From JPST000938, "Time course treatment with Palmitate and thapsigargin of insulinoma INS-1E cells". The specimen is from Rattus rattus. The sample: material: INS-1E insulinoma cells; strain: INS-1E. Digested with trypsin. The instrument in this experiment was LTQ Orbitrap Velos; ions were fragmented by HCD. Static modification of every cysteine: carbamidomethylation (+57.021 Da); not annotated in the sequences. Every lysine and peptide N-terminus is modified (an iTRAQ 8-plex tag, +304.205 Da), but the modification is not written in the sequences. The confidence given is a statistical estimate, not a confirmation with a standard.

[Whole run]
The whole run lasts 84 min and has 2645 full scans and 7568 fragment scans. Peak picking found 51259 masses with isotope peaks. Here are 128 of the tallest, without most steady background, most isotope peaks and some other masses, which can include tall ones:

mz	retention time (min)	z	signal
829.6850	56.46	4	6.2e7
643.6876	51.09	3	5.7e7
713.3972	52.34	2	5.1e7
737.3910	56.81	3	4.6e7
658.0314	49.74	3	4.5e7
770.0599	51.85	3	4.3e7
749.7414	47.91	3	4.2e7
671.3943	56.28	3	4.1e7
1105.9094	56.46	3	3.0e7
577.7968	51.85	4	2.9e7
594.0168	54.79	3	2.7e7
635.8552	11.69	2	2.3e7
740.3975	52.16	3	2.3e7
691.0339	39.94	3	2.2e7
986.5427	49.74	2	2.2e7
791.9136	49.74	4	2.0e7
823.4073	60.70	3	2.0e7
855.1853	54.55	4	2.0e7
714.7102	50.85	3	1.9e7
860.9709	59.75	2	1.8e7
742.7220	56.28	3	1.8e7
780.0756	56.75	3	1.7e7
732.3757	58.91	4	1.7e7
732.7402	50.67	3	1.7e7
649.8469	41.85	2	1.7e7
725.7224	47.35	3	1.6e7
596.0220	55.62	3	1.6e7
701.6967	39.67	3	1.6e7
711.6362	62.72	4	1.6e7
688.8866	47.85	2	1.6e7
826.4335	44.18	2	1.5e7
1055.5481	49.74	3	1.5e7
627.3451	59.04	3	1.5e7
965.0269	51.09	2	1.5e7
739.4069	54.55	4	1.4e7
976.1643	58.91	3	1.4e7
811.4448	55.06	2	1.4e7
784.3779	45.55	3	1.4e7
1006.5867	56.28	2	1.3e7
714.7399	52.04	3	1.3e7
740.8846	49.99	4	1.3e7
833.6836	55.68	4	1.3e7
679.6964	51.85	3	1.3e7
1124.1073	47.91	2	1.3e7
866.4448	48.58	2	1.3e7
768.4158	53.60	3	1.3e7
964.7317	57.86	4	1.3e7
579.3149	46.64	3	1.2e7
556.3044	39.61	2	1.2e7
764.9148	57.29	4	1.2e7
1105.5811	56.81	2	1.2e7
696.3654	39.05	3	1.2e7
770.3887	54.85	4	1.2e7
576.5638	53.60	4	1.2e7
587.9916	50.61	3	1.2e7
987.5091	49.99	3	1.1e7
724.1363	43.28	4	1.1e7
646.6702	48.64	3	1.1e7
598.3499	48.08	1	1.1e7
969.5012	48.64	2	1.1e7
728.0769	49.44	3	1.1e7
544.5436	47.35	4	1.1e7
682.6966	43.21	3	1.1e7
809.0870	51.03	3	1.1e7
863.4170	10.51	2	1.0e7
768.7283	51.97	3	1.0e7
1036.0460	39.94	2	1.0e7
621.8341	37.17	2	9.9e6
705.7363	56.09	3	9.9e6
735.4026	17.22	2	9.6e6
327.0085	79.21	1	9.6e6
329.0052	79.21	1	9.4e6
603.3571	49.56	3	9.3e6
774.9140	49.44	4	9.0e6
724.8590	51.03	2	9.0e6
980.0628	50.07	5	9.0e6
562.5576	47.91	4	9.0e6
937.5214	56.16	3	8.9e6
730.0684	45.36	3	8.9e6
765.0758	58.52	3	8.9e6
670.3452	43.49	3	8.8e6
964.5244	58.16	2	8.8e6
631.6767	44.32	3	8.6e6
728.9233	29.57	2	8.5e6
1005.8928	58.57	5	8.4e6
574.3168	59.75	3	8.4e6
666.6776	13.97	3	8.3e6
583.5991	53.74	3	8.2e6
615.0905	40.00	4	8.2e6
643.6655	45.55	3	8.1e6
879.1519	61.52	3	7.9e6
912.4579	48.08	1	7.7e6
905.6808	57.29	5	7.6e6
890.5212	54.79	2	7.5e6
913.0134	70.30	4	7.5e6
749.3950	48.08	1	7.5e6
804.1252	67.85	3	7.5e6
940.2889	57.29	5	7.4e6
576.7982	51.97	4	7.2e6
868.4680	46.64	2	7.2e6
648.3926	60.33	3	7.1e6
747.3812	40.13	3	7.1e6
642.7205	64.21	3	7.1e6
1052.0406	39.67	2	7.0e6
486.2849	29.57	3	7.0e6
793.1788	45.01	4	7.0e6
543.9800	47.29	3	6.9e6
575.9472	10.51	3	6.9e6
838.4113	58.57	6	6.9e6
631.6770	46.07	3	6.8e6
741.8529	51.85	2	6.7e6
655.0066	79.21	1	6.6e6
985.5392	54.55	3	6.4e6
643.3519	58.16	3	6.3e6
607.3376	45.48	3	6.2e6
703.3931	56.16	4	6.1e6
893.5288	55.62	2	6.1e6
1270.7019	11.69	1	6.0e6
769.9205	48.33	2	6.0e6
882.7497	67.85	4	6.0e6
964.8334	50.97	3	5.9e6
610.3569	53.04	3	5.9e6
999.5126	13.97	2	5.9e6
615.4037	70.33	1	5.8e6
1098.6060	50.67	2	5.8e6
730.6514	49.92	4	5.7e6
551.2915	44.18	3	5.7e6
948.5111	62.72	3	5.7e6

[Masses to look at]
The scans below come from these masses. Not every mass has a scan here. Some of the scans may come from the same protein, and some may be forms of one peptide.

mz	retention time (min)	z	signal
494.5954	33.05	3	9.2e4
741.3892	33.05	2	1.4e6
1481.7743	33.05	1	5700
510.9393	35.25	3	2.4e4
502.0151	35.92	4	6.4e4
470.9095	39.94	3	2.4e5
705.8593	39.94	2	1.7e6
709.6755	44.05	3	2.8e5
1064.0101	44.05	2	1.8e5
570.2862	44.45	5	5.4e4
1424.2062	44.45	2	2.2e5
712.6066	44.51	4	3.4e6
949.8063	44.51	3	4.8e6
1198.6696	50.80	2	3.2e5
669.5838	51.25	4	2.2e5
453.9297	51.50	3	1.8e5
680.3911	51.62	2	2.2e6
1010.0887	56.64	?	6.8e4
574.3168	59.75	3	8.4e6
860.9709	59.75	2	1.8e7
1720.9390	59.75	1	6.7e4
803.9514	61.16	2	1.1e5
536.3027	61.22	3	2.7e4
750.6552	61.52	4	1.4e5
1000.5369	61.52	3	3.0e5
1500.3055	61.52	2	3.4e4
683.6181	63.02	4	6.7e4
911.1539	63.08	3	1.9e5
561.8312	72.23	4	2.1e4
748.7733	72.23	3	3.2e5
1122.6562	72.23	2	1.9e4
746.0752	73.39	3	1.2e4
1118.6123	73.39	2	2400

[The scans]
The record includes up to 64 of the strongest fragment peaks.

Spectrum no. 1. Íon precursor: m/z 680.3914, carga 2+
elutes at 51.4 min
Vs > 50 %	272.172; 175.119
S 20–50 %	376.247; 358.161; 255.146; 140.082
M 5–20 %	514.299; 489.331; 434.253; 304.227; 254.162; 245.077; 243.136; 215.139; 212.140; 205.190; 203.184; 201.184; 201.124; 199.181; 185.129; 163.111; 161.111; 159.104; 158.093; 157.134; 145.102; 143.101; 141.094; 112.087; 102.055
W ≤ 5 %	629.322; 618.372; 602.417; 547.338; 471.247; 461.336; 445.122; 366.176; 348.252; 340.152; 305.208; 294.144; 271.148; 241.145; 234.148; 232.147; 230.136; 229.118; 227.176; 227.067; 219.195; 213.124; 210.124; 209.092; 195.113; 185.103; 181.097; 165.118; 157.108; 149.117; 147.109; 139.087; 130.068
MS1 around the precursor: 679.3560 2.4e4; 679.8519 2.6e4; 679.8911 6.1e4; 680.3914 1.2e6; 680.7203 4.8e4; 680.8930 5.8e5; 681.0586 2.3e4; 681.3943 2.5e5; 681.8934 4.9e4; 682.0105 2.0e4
Explained peaks: 175.12 y1, 272.17 y2, 514.30 y4, 629.32 y5, 376.25 b1, 489.33 b2, 602.42 b3, 157.11 y1-H2O, 158.09 y1-NH3, 254.16 y2-H2O, 255.15 y2-NH3, 348.25 a1, 461.34 a2, 199.18 internal-II-CO, 201.12 internal-DL-CO, 215.14 internal-IE-CO, 227.07 internal-ED-H2O, 227.18 internal-II, 229.12 internal-DL, 243.14 internal-IE, 245.08 internal-ED, 340.15 internal-IED-H2O, 358.16 internal-IED, 471.25 internal-IIED, 102.06 imm E, 112.09 imm R-NH3, 305.21 cleaved tag
Putative peptide: AIIEDLEPR
Certainty: 0.99
Protein: Protein Hook homolog 3 (Hook3, A0A8I5ZWS4, Rattus norvegicus)

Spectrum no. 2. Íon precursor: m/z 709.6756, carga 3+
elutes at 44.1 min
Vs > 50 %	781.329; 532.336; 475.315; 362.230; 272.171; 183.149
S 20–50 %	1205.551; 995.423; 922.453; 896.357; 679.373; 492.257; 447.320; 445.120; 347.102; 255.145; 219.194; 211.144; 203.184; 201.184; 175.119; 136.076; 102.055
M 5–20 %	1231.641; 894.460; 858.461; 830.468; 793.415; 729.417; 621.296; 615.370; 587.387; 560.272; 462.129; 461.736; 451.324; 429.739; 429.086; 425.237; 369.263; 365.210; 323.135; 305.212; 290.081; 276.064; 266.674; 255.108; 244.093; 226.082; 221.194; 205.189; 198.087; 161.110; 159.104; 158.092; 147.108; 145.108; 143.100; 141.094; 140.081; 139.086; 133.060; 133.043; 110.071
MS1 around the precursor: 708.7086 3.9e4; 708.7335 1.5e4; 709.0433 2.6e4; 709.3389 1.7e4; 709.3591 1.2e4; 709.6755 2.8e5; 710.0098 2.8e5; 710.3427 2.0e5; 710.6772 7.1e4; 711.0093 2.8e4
Explained peaks: 175.12 y1, 272.17 y2, 492.26 y4, 621.30 y5, 781.33 y6, 896.36 y7, 995.42 y8, 1205.55 y10, 362.23 b1, 475.32 b2, 532.34 b3, 679.37 b4, 793.42 b5, 922.45 b6, 1231.64 b9, 158.09 y1-NH3, 255.15 y2-NH3, 615.37 b4-CH4SO, 729.42 b5-CH4SO, 858.46 b6-CH4SO, 447.32 a2, 894.46 a6, 183.15 internal-PL-CO, 211.14 internal-PL, 226.08 internal-NE-H2O, 244.09 internal-NE, 276.06 internal-DC, 290.08 internal-CE, 347.10 internal-CEG, 425.24 internal-PLVD, 462.13 internal-DCEG, 102.06 imm E, 133.04 imm C(cam), 136.08 imm Y, 305.21 cleaved tag
Putative peptide: GIGM(ox)NEPLVDCEGYPR
Certainty: 0.99
Protein: 26S proteasome non-ATPase regulatory subunit 9 (Psmd9, Q9WTV5, Rattus norvegicus)

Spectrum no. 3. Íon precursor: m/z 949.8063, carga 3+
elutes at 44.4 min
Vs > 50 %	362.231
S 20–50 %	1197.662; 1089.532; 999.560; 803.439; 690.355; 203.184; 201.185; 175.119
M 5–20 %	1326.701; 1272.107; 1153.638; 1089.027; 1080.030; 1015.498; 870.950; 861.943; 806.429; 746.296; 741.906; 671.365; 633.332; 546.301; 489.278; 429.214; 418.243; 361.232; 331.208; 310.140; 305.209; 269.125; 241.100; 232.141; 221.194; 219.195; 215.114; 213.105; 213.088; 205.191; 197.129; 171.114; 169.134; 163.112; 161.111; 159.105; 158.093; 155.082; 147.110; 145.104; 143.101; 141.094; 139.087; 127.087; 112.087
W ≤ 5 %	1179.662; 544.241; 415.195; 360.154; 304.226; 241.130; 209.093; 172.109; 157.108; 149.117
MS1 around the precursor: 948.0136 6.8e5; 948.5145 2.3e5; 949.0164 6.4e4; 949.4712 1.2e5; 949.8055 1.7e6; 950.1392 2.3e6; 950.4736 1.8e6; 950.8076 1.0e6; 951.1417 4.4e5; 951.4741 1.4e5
Explained peaks: 175.12 y1, 232.14 y2, 331.21 y3, 418.24 y4, 489.28 y5, 546.30 y6, 633.33 y7, 690.36 y8, 803.44 y9, 999.56 y11, 1197.66 y13, 1326.70 y14, 741.91 y15²⁺, 806.43 y16²⁺, 870.95 y17²⁺, 1015.50 y20²⁺, 1089.03 y21²⁺, 362.23 b1, 671.37 b4, 157.11 y1-H2O, 158.09 y1-NH3, 215.11 y2-NH3, 861.94 y17-H2O²⁺, 1080.03 y21-H2O²⁺, 169.13 internal-PV-CO, 171.11 internal-LG, 197.13 internal-PV, 213.09 internal-PD, 310.14 internal-PPD, 360.15 internal-PDF, 415.20 internal-EER, 544.24 internal-EERE, 112.09 imm R-NH3, 305.21 cleaved tag, 1089.53 y21²⁺+i
Putative peptide: GPPDFSSDEEREPTPVLGSGASVGR
Certainty: 0.99
Protein: Solute carrier family 25 member 3 (Tmpo, A0A8I6AFR4, Rattus norvegicus)

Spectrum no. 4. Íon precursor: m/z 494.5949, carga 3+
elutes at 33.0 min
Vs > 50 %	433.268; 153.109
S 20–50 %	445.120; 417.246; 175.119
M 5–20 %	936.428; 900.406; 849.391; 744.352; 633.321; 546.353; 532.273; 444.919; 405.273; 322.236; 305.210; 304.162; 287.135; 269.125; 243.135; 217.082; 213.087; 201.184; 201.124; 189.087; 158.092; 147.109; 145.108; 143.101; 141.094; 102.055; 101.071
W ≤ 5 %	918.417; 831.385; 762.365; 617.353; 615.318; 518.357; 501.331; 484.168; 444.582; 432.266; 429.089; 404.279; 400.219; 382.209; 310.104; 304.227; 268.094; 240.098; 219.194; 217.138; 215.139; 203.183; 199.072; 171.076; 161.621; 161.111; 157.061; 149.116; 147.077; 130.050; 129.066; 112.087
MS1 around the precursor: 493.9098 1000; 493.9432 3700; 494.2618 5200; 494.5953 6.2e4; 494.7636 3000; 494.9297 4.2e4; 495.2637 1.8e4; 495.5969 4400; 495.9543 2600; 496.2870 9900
Explained peaks: 175.12 y1, 304.16 y2, 417.25 y3, 532.27 y4, 633.32 y5, 762.37 y6, 849.39 y7, 936.43 y8, 433.27 b1, 546.35 b2, 158.09 y1-NH3, 287.14 y2-NH3, 400.22 y3-NH3, 744.35 y6-H2O, 831.39 y7-H2O, 918.42 y8-H2O, 405.27 a1, 518.36 a2, 189.09 internal-SE-CO, 199.07 internal-SE-H2O, 201.12 internal-LS, 215.14 internal-LE-CO, 217.08 internal-SE, 243.14 internal-LE, 101.07 imm Q, 102.06 imm E, 112.09 imm R-NH3, 305.21 cleaved tag
Putative peptide: QLSSETDLER
Certainty: 0.99
Protein: Wolframin ER transmembrane glycoprotein (Wfs1, E9PT53, Rattus norvegicus)

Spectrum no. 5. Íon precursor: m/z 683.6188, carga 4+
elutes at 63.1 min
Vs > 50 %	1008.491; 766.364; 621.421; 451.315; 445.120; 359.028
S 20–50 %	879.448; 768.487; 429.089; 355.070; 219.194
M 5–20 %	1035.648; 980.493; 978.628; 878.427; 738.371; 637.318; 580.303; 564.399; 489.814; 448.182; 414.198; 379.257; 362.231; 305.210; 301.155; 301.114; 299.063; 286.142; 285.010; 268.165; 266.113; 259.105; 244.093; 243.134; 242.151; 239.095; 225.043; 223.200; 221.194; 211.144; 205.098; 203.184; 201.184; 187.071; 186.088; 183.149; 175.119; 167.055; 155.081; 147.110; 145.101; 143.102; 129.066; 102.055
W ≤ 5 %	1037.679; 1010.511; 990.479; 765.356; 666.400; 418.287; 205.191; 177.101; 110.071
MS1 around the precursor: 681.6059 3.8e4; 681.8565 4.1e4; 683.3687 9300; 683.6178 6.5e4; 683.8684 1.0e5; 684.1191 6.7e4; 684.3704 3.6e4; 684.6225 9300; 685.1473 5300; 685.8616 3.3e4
Explained peaks: 451.32 y1, 564.40 y2, 621.42 y3, 768.49 y4, 978.63 y6, 489.81 y6²⁺, 1035.65 y7, 362.23 b1, 580.30 b2, 637.32 b3, 766.36 b4, 879.45 b5, 1008.49 b6, 990.48 b6-H2O, 738.37 a4, 980.49 a6, 129.07 internal-GA, 155.08 internal-GP, 177.10 internal-FG-CO, 183.15 internal-PL-CO, 186.09 internal-QG, 187.07 internal-GE, 205.10 internal-FG, 211.14 internal-PL, 242.15 internal-LQ, 243.13 internal-EL, 244.09 internal-AGD, 268.17 internal-GPL, 286.14 internal-GDL, 301.11 internal-GAGD, 414.20 internal-GDLQ, 102.06 imm E, 305.21 cleaved tag
Putative peptide: GW(diox)GELEFGAGDLQGPLFGLK
Certainty: 0.90
Protein: DnaJ homolog subfamily C member 11 (Dnajc11, A6IUF7, Rattus norvegicus)

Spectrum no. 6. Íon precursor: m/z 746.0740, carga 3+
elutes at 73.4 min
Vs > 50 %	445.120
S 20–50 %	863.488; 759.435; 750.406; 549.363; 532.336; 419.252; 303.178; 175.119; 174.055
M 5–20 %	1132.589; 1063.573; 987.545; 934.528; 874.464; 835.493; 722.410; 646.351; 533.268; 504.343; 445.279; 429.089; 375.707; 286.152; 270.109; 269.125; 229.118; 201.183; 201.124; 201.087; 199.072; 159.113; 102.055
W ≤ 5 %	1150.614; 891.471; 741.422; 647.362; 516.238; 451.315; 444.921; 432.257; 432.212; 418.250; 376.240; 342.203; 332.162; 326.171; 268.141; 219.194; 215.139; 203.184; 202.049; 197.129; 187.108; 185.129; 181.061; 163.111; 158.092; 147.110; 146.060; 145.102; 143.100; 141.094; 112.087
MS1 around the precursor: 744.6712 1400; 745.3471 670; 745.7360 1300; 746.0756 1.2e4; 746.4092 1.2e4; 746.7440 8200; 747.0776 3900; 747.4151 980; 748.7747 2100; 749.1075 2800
Explained peaks: 175.12 y1, 303.18 y2, 533.27 y4, 646.35 y5, 759.44 y6, 874.46 y7, 987.55 y8, 419.25 b1, 532.34 b2, 750.41 b3, 863.49 b4, 934.53 b5, 1063.57 b6, 1150.61 b7, 158.09 y1-NH3, 286.15 y2-NH3, 516.24 y4-NH3, 741.42 y6-H2O, 1132.59 b7-H2O, 504.34 a2, 722.41 a3, 835.49 a4, 159.11 internal-SV-CO, 185.13 internal-LA, 187.11 internal-SV, 197.13 internal-LT-H2O, 201.09 internal-AE, 201.12 internal-LD-CO, 215.14 internal-LT, 229.12 internal-LD, 332.16 internal-IW(diox), 342.20 internal-LDI, 102.06 imm E, 112.09 imm R-NH3, 647.36 y5+i
Putative peptide: NIW(diox)LAESVLDILTEQR
Certainty: 0.90
Protein: Integrator complex subunit 3 (Ints3, D3ZUT9, Rattus norvegicus)

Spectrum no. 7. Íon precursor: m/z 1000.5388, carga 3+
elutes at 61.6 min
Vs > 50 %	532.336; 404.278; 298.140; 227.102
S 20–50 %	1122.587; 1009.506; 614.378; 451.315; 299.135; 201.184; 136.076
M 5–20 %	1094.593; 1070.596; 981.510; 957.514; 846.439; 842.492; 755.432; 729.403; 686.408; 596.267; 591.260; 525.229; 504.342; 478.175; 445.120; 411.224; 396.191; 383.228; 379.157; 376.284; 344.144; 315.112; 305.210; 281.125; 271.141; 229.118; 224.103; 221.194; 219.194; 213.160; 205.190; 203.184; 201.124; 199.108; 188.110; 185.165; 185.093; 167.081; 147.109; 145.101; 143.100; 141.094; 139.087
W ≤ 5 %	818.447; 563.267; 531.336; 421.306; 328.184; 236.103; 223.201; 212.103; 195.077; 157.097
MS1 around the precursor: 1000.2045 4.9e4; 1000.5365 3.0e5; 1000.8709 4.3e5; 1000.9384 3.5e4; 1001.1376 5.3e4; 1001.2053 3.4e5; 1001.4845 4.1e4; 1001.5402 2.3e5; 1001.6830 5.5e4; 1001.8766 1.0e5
Explained peaks: 451.32 y1, 614.38 y2, 729.40 y3, 842.49 y4, 957.51 y5, 1070.60 y6, 404.28 b1, 532.34 b2, 686.41 b4, 846.44 b5, 1009.51 b6, 1122.59 b7, 376.28 a1, 504.34 a2, 818.45 a5, 981.51 a6, 1094.59 a7, 157.10 internal-PS-CO, 167.08 internal-PS-H2O, 185.09 internal-PS, 185.17 internal-IV-CO, 199.11 internal-PE-CO, 201.12 internal-LD-CO, 212.10 internal-NP, 213.16 internal-IV, 227.10 internal-PE, 229.12 internal-LD, 281.13 internal-PSN-H2O, 298.14 internal-PEA, 299.14 internal-PSN, 315.11 internal-PGC, 328.18 internal-VLD, 344.14 internal-DID, 396.19 internal-PSNP, 411.22 internal-PEAI, 478.18 internal-PGCY, 525.23 internal-PSNPE, 591.26 internal-PGCYL, 596.27 internal-PSNPEA, 136.08 imm Y, 305.21 cleaved tag
Putative peptide: VQPGCYLPSNPEAIVLDIDYK
Certainty: 0.99
Protein: Phosphatidylinositol 4-kinase alpha (Pi4ka, O08662, Rattus norvegicus)

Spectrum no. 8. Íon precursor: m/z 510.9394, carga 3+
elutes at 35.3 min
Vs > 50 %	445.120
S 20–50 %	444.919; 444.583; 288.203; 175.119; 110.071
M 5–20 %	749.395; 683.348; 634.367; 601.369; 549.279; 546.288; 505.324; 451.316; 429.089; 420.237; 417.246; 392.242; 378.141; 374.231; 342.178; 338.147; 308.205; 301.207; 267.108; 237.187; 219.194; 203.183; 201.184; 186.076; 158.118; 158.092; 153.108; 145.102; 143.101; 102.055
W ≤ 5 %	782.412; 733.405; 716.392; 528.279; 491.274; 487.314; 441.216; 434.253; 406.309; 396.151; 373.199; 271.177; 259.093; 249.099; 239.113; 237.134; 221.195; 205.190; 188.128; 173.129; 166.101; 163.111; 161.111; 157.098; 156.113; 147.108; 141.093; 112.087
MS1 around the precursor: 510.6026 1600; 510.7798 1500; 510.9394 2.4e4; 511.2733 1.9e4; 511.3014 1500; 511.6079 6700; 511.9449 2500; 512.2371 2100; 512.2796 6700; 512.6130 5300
Explained peaks: 175.12 y1, 288.20 y2, 417.25 y3, 546.29 y4, 683.35 y5, 342.18 y5²⁺, 782.41 y6, 392.24 b1, 505.32 b2, 634.37 b3, 749.40 b4, 158.09 y1-NH3, 271.18 y2-NH3, 528.28 y4-H2O, 487.31 b2-H2O, 378.14 internal-HEE-H2O, 396.15 internal-HEE, 102.06 imm E, 110.07 imm H, 112.09 imm R-NH3
Putative peptide: SIEDVHEEIR
Certainty: 0.99
Protein: dTMP kinase (Dtymk, A0ABK0L3Q7, Rattus norvegicus)

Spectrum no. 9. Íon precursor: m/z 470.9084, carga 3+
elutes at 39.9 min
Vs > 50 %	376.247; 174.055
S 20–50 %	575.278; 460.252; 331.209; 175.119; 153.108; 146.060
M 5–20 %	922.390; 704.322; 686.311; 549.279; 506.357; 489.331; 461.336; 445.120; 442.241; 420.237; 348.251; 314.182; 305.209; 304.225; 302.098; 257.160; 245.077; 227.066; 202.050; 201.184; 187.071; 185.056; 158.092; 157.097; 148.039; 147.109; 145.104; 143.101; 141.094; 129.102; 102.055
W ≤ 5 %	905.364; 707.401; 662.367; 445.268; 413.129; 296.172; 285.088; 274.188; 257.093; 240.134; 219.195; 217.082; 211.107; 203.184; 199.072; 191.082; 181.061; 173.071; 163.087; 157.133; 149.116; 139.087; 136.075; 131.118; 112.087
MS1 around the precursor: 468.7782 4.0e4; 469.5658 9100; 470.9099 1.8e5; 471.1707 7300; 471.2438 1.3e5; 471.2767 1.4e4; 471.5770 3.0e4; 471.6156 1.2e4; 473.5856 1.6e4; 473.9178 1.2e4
Explained peaks: 175.12 y1, 274.19 y2, 331.21 y3, 460.25 y4, 575.28 y5, 704.32 y6, 922.39 y7, 376.25 b1, 489.33 b2, 707.40 b3, 158.09 y1-NH3, 257.16 y2-NH3, 314.18 y3-NH3, 442.24 y4-H2O, 686.31 y6-H2O, 905.36 y7-NH3, 348.25 a1, 461.34 a2, 129.10 internal-GV-CO, 157.10 internal-GV, 187.07 internal-EG, 217.08 internal-ED-CO, 227.07 internal-ED-H2O, 245.08 internal-ED, 302.10 internal-DEG, 102.06 imm E, 112.09 imm R-NH3, 305.21 cleaved tag
Putative peptide: ALW(diox)EDEGVR
Certainty: 0.90
Protein: Guanine nucleotide-binding protein G(s) subunit alpha isoforms short (Gnas, P63095, Rattus norvegicus)

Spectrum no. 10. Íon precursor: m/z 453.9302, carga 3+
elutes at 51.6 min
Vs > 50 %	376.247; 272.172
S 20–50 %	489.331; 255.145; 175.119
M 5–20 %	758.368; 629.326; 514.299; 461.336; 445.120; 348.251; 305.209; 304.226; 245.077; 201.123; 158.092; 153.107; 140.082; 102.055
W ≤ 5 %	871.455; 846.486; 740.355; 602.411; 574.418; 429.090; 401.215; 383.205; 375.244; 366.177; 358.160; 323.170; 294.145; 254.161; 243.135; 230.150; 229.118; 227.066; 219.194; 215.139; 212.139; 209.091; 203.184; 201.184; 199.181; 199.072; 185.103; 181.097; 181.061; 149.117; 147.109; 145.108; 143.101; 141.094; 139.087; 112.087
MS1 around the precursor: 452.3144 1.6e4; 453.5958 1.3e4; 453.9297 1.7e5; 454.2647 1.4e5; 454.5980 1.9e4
Same neutral mass as scan 1, at another charge and at about the same time. Shared peaks include that scan's b1, b2, y1, y2, y4 and y5.
Explained peaks: 175.12 y1, 272.17 y2, 401.22 y3, 514.30 y4, 629.33 y5, 758.37 y6, 871.46 y7, 376.25 b1, 489.33 b2, 846.49 b5, 158.09 y1-NH3, 254.16 y2-H2O, 255.15 y2-NH3, 383.21 y3-H2O, 740.36 y6-H2O, 348.25 a1, 461.34 a2, 574.42 a3, 201.12 internal-DL-CO, 215.14 internal-IE-CO, 227.07 internal-ED-H2O, 229.12 internal-DL, 243.14 internal-IE, 245.08 internal-ED, 358.16 internal-IED, 102.06 imm E, 112.09 imm R-NH3, 305.21 cleaved tag
Putative peptide: AIIEDLEPR
Certainty: 0.99
Protein: Protein Hook homolog 3 (Hook3, A0A8I5ZWS4, Rattus norvegicus)

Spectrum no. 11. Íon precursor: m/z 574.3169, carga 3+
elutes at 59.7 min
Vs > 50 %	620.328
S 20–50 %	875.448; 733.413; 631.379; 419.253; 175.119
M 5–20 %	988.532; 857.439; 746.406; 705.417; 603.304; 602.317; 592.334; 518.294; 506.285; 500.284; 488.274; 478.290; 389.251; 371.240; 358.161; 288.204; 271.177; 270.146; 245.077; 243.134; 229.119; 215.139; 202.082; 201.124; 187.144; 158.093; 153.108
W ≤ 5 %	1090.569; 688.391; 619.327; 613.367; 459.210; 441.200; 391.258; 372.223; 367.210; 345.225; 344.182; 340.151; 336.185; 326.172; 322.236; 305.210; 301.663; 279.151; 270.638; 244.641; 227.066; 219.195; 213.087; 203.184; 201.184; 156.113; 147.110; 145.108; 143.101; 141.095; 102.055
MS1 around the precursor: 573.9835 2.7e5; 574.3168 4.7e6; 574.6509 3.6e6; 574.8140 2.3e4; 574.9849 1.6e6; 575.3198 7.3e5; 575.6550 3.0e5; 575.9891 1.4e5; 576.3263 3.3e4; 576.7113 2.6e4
Explained peaks: 175.12 y1, 288.20 y2, 389.25 y3, 518.29 y4, 631.38 y5, 746.41 y6, 875.45 y7, 988.53 y8, 419.25 b1, 506.29 b2, 620.33 b3, 733.41 b4, 1090.57 b7, 158.09 y1-NH3, 271.18 y2-NH3, 371.24 y3-H2O, 372.22 y3-NH3, 500.28 y4-H2O, 613.37 y5-H2O, 857.44 y7-H2O, 488.27 b2-H2O, 602.32 b3-H2O, 603.30 b3-NH3, 391.26 a1, 478.29 a2, 592.33 a3, 705.42 a4, 187.14 internal-TL-CO, 201.12 internal-DL-CO, 202.08 internal-SN, 215.14 internal-TL, 227.07 internal-ED-H2O, 229.12 internal-DL, 243.13 internal-LE, 245.08 internal-ED, 326.17 internal-LET-H2O, 340.15 internal-LED-H2O, 344.18 internal-LET, 358.16 internal-LED, 459.21 internal-DLET, 102.06 imm E, 305.21 cleaved tag
Putative peptide: NSNILEDLETLR
Certainty: 0.99
Protein: Coatomer subunit delta (Arcn1, Q66H80, Rattus norvegicus)

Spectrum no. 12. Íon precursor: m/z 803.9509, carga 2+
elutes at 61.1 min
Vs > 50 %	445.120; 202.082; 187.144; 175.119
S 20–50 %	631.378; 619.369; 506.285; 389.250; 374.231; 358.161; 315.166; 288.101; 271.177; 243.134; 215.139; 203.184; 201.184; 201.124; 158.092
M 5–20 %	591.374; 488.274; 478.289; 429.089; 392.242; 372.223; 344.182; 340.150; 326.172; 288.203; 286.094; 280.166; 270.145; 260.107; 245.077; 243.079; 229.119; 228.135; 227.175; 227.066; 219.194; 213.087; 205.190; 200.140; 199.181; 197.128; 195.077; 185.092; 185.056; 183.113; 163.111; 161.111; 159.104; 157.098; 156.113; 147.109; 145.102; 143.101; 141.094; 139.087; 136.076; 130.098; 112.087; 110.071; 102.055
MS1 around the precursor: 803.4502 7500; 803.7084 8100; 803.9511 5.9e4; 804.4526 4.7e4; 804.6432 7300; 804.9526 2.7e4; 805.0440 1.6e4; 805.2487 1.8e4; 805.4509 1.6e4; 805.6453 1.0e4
Relative to scan 11, the neutral mass is about 114.04 Da lighter. Shared peaks include that scan's y1, y2, y3 and y5. Moved by the same mass: that scan's b2 to 392.24 (b1 here), b3 to 506.29 (b2 here), b4 to 619.37 (b3 here).
Explained peaks: 175.12 y1, 288.20 y2, 389.25 y3, 631.38 y5, 392.24 b1, 506.29 b2, 619.37 b3, 158.09 y1-NH3, 271.18 y2-NH3, 372.22 y3-NH3, 488.27 b2-H2O, 478.29 a2, 591.37 a3, 326.17 internal-LET-H2O, 340.15 internal-LED-H2O, 344.18 internal-LET, 358.16 internal-LED, 102.06 imm E, 112.09 imm R-NH3
Putative peptide: SNILEDLETLR
Certainty: 0.99
Protein: Coatomer subunit delta (Arcn1, Q66H80, Rattus norvegicus)

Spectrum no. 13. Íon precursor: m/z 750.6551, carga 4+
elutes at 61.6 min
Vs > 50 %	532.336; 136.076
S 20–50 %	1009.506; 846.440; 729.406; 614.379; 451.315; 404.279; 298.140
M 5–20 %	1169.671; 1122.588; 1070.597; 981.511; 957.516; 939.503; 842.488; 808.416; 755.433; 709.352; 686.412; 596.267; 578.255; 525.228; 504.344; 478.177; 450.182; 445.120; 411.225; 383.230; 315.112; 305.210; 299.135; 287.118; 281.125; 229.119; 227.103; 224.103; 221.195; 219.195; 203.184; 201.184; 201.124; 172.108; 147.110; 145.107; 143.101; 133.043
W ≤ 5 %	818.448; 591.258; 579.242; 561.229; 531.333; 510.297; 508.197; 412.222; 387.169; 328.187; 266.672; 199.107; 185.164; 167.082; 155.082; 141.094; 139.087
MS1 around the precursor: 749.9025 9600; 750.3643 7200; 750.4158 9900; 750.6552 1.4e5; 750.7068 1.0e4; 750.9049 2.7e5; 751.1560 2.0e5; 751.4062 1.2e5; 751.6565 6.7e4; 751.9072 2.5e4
Same neutral mass as scan 7, at another charge and at about the same time. Recurring here: that scan's b6, b7, y1, y2, y3, y4, y5 and y6.
Explained peaks: 451.32 y1, 614.38 y2, 729.41 y3, 842.49 y4, 957.52 y5, 1070.60 y6, 1169.67 y7, 939.50 y14²⁺, 404.28 b1, 532.34 b2, 686.41 b4, 846.44 b5, 1009.51 b6, 1122.59 b7, 504.34 a2, 818.45 a5, 981.51 a6, 155.08 internal-PG, 199.11 internal-PE-CO, 201.12 internal-LD-CO, 227.10 internal-PE, 229.12 internal-LD, 281.13 internal-PSN-H2O, 298.14 internal-PEA, 299.14 internal-PSN, 315.11 internal-PGC, 328.19 internal-VLD, 411.23 internal-PEAI, 412.22 internal-LPSN, 478.18 internal-PGCY, 510.30 internal-PEAIV, 525.23 internal-PSNPE, 591.26 internal-PGCYL, 596.27 internal-PSNPEA, 133.04 imm C(cam), 136.08 imm Y, 305.21 cleaved tag
Putative peptide: VQPGCYLPSNPEAIVLDIDYK
Certainty: 0.99
Protein: Phosphatidylinositol 4-kinase alpha (Pi4ka, O08662, Rattus norvegicus)

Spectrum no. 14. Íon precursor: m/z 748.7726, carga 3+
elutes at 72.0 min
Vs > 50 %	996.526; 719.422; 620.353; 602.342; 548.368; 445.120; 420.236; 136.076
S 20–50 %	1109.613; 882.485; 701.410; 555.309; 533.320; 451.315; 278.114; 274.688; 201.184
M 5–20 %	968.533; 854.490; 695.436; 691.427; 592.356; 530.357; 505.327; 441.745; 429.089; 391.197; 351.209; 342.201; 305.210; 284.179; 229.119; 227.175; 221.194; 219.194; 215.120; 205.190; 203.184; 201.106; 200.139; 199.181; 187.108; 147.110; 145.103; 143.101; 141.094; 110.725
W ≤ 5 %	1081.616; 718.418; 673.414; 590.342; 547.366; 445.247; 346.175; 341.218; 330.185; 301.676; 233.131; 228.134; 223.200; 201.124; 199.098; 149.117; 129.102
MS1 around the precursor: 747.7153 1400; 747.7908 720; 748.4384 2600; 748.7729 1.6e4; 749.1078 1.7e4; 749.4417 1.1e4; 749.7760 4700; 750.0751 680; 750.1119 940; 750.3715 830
Explained peaks: 451.32 y1, 548.37 y2, 274.69 y2²⁺, 695.44 y3, 420.24 b1, 533.32 b2, 620.35 b3, 719.42 b4, 882.49 b5, 996.53 b6, 1109.61 b7, 530.36 y2-H2O, 602.34 b3-H2O, 701.41 b4-H2O, 505.33 a2, 592.36 a3, 691.43 a4, 854.49 a5, 968.53 a6, 1081.62 a7, 187.11 internal-SV, 199.18 internal-LL-CO, 200.14 internal-NL-CO, 201.12 internal-LS, 227.18 internal-LL, 228.13 internal-NL, 229.12 internal-LD, 278.11 internal-YN, 341.22 internal-NLL, 342.20 internal-LLD, 391.20 internal-YNL, 136.08 imm Y, 305.21 cleaved tag
Putative peptide: DLSVYNLLLDVFPK
Certainty: 0.99
Protein: Evolutionarily conserved signaling intermediate in Toll pathway, mitochondrial (Ecsit, Q5XIC2, Rattus norvegicus)

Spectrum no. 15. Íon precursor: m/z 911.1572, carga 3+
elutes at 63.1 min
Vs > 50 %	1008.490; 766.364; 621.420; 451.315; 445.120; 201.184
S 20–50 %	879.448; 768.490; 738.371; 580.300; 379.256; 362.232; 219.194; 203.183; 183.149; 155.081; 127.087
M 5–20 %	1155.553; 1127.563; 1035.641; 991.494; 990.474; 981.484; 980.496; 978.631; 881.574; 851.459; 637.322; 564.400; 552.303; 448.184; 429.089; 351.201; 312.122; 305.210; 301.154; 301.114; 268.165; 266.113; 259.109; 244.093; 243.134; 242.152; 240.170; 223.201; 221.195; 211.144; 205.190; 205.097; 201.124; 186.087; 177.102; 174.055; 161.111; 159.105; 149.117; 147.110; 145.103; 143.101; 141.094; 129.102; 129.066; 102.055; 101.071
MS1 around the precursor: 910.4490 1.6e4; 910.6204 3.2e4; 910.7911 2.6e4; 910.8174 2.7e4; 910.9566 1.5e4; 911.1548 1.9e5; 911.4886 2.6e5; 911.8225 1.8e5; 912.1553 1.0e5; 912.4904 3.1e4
The same neutral mass as scan 5, in a different charge state and at about the same time. Shared peaks include scan 5's b5, b6, y1, y2, y3, y4, y6 and y7.
Explained peaks: 451.32 y1, 564.40 y2, 621.42 y3, 768.49 y4, 881.57 y5, 978.63 y6, 1035.64 y7, 362.23 b1, 580.30 b2, 637.32 b3, 766.36 b4, 879.45 b5, 1008.49 b6, 1155.55 b7, 990.47 b6-H2O, 552.30 a2, 738.37 a4, 851.46 a5, 980.50 a6, 1127.56 a7, 186.09 internal-GAG, 244.09 internal-AGD, 268.17 internal-GPL, 301.11 internal-GAGD, 101.07 imm Q, 102.06 imm E, 305.21 cleaved tag, 981.48 a6+i, 991.49 b6-H2O+i
Putative peptide: GW(diox)GELEFGAGDLQGPLFGLK
Certainty: 0.90
Protein: DnaJ homolog subfamily C member 11 (Dnajc11, A6IUF7, Rattus norvegicus)

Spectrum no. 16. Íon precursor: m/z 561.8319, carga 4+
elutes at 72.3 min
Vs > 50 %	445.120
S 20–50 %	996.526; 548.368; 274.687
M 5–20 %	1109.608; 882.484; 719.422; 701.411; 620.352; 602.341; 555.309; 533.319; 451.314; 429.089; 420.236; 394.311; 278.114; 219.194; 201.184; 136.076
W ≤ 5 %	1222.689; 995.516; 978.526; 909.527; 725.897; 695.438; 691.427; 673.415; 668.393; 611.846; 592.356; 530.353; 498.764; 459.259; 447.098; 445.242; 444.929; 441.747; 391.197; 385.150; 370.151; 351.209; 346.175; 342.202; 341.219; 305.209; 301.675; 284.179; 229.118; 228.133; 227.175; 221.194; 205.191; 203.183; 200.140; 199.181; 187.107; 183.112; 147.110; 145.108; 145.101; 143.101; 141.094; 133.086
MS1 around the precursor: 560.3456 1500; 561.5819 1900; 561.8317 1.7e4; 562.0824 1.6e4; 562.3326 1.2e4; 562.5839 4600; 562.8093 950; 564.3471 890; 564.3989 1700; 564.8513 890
Same neutral mass as scan 14, in a different charge state and at about the same time. Shared peaks include scan 14's b4, b5, b6, b7, y1, y2, y2²⁺ and y3.
Explained peaks: 451.31 y1, 548.37 y2, 274.69 y2²⁺, 695.44 y3, 909.53 y5, 420.24 b1, 533.32 b2, 620.35 b3, 719.42 b4, 882.48 b5, 996.53 b6, 1109.61 b7, 1222.69 b8, 530.35 y2-H2O, 602.34 b3-H2O, 701.41 b4-H2O, 592.36 a3, 691.43 a4, 187.11 internal-SV, 199.18 internal-LL-CO, 200.14 internal-NL-CO, 227.18 internal-LL, 228.13 internal-NL, 229.12 internal-LD, 278.11 internal-YN, 341.22 internal-NLL, 342.20 internal-LLD, 391.20 internal-YNL, 136.08 imm Y, 305.21 cleaved tag
Putative peptide: DLSVYNLLLDVFPK
Certainty: 0.99
Protein: Evolutionarily conserved signaling intermediate in Toll pathway, mitochondrial (Ecsit, Q5XIC2, Rattus norvegicus)

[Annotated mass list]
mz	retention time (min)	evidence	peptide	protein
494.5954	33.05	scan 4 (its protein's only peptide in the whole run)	QLSSETDLER	Wfs1 (rests on one peptide)
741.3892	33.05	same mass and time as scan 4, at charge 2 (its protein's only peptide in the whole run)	QLSSETDLER	Wfs1 (rests on one peptide)
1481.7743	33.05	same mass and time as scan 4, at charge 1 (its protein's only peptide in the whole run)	QLSSETDLER	Wfs1 (rests on one peptide)
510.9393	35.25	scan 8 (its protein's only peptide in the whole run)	SIEDVHEEIR	Dtymk (rests on one peptide)
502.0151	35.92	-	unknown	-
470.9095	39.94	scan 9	ALW(diox)EDEGVR	Gnas
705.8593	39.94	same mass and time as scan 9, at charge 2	ALW(diox)EDEGVR	Gnas
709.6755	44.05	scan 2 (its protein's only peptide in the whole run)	GIGM(ox)NEPLVDCEGYPR	Psmd9 (rests on one peptide)
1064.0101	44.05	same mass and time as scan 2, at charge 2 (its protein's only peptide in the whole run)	GIGM(ox)NEPLVDCEGYPR	Psmd9 (rests on one peptide)
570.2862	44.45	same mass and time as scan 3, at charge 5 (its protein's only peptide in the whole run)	GPPDFSSDEEREPTPVLGSGASVGR	Tmpo (rests on one peptide)
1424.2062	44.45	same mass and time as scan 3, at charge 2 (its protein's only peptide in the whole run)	GPPDFSSDEEREPTPVLGSGASVGR	Tmpo (rests on one peptide)
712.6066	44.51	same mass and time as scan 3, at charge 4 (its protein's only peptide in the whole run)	GPPDFSSDEEREPTPVLGSGASVGR	Tmpo (rests on one peptide)
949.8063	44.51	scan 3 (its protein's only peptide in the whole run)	GPPDFSSDEEREPTPVLGSGASVGR	Tmpo (rests on one peptide)
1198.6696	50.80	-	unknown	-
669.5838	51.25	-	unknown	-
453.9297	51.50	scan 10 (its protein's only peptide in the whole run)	AIIEDLEPR	Hook3 (rests on one peptide)
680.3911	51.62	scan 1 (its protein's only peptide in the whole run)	AIIEDLEPR	Hook3 (rests on one peptide)
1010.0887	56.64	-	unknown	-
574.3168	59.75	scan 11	NSNILEDLETLR	Arcn1
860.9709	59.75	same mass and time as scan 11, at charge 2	NSNILEDLETLR	Arcn1
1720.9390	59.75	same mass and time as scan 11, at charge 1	NSNILEDLETLR	Arcn1
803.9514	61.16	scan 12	SNILEDLETLR	Arcn1
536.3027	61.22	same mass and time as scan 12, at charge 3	SNILEDLETLR	Arcn1
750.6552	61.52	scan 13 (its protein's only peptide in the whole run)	VQPGCYLPSNPEAIVLDIDYK	Pi4ka (rests on one peptide)
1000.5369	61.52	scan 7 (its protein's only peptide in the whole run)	VQPGCYLPSNPEAIVLDIDYK	Pi4ka (rests on one peptide)
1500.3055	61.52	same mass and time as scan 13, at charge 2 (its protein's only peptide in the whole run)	VQPGCYLPSNPEAIVLDIDYK	Pi4ka (rests on one peptide)
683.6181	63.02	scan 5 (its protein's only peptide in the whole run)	GW(diox)GELEFGAGDLQGPLFGLK	Dnajc11 (rests on one peptide)
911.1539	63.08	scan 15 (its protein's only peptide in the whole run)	GW(diox)GELEFGAGDLQGPLFGLK	Dnajc11 (rests on one peptide)
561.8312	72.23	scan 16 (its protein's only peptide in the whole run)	DLSVYNLLLDVFPK	Ecsit (rests on one peptide)
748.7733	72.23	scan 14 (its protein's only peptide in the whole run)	DLSVYNLLLDVFPK	Ecsit (rests on one peptide)
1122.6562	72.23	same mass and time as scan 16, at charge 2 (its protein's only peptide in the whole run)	DLSVYNLLLDVFPK	Ecsit (rests on one peptide)
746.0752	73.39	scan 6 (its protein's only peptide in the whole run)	NIW(diox)LAESVLDILTEQR	Ints3 (rests on one peptide)
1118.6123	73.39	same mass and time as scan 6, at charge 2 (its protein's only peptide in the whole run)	NIW(diox)LAESVLDILTEQR	Ints3 (rests on one peptide)

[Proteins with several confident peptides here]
- Scans 11 and 12: 2 peptides of Coatomer subunit delta (Arcn1, Q66H80, Rattus norvegicus). These scans cover residues 73-84 of its 511 residues.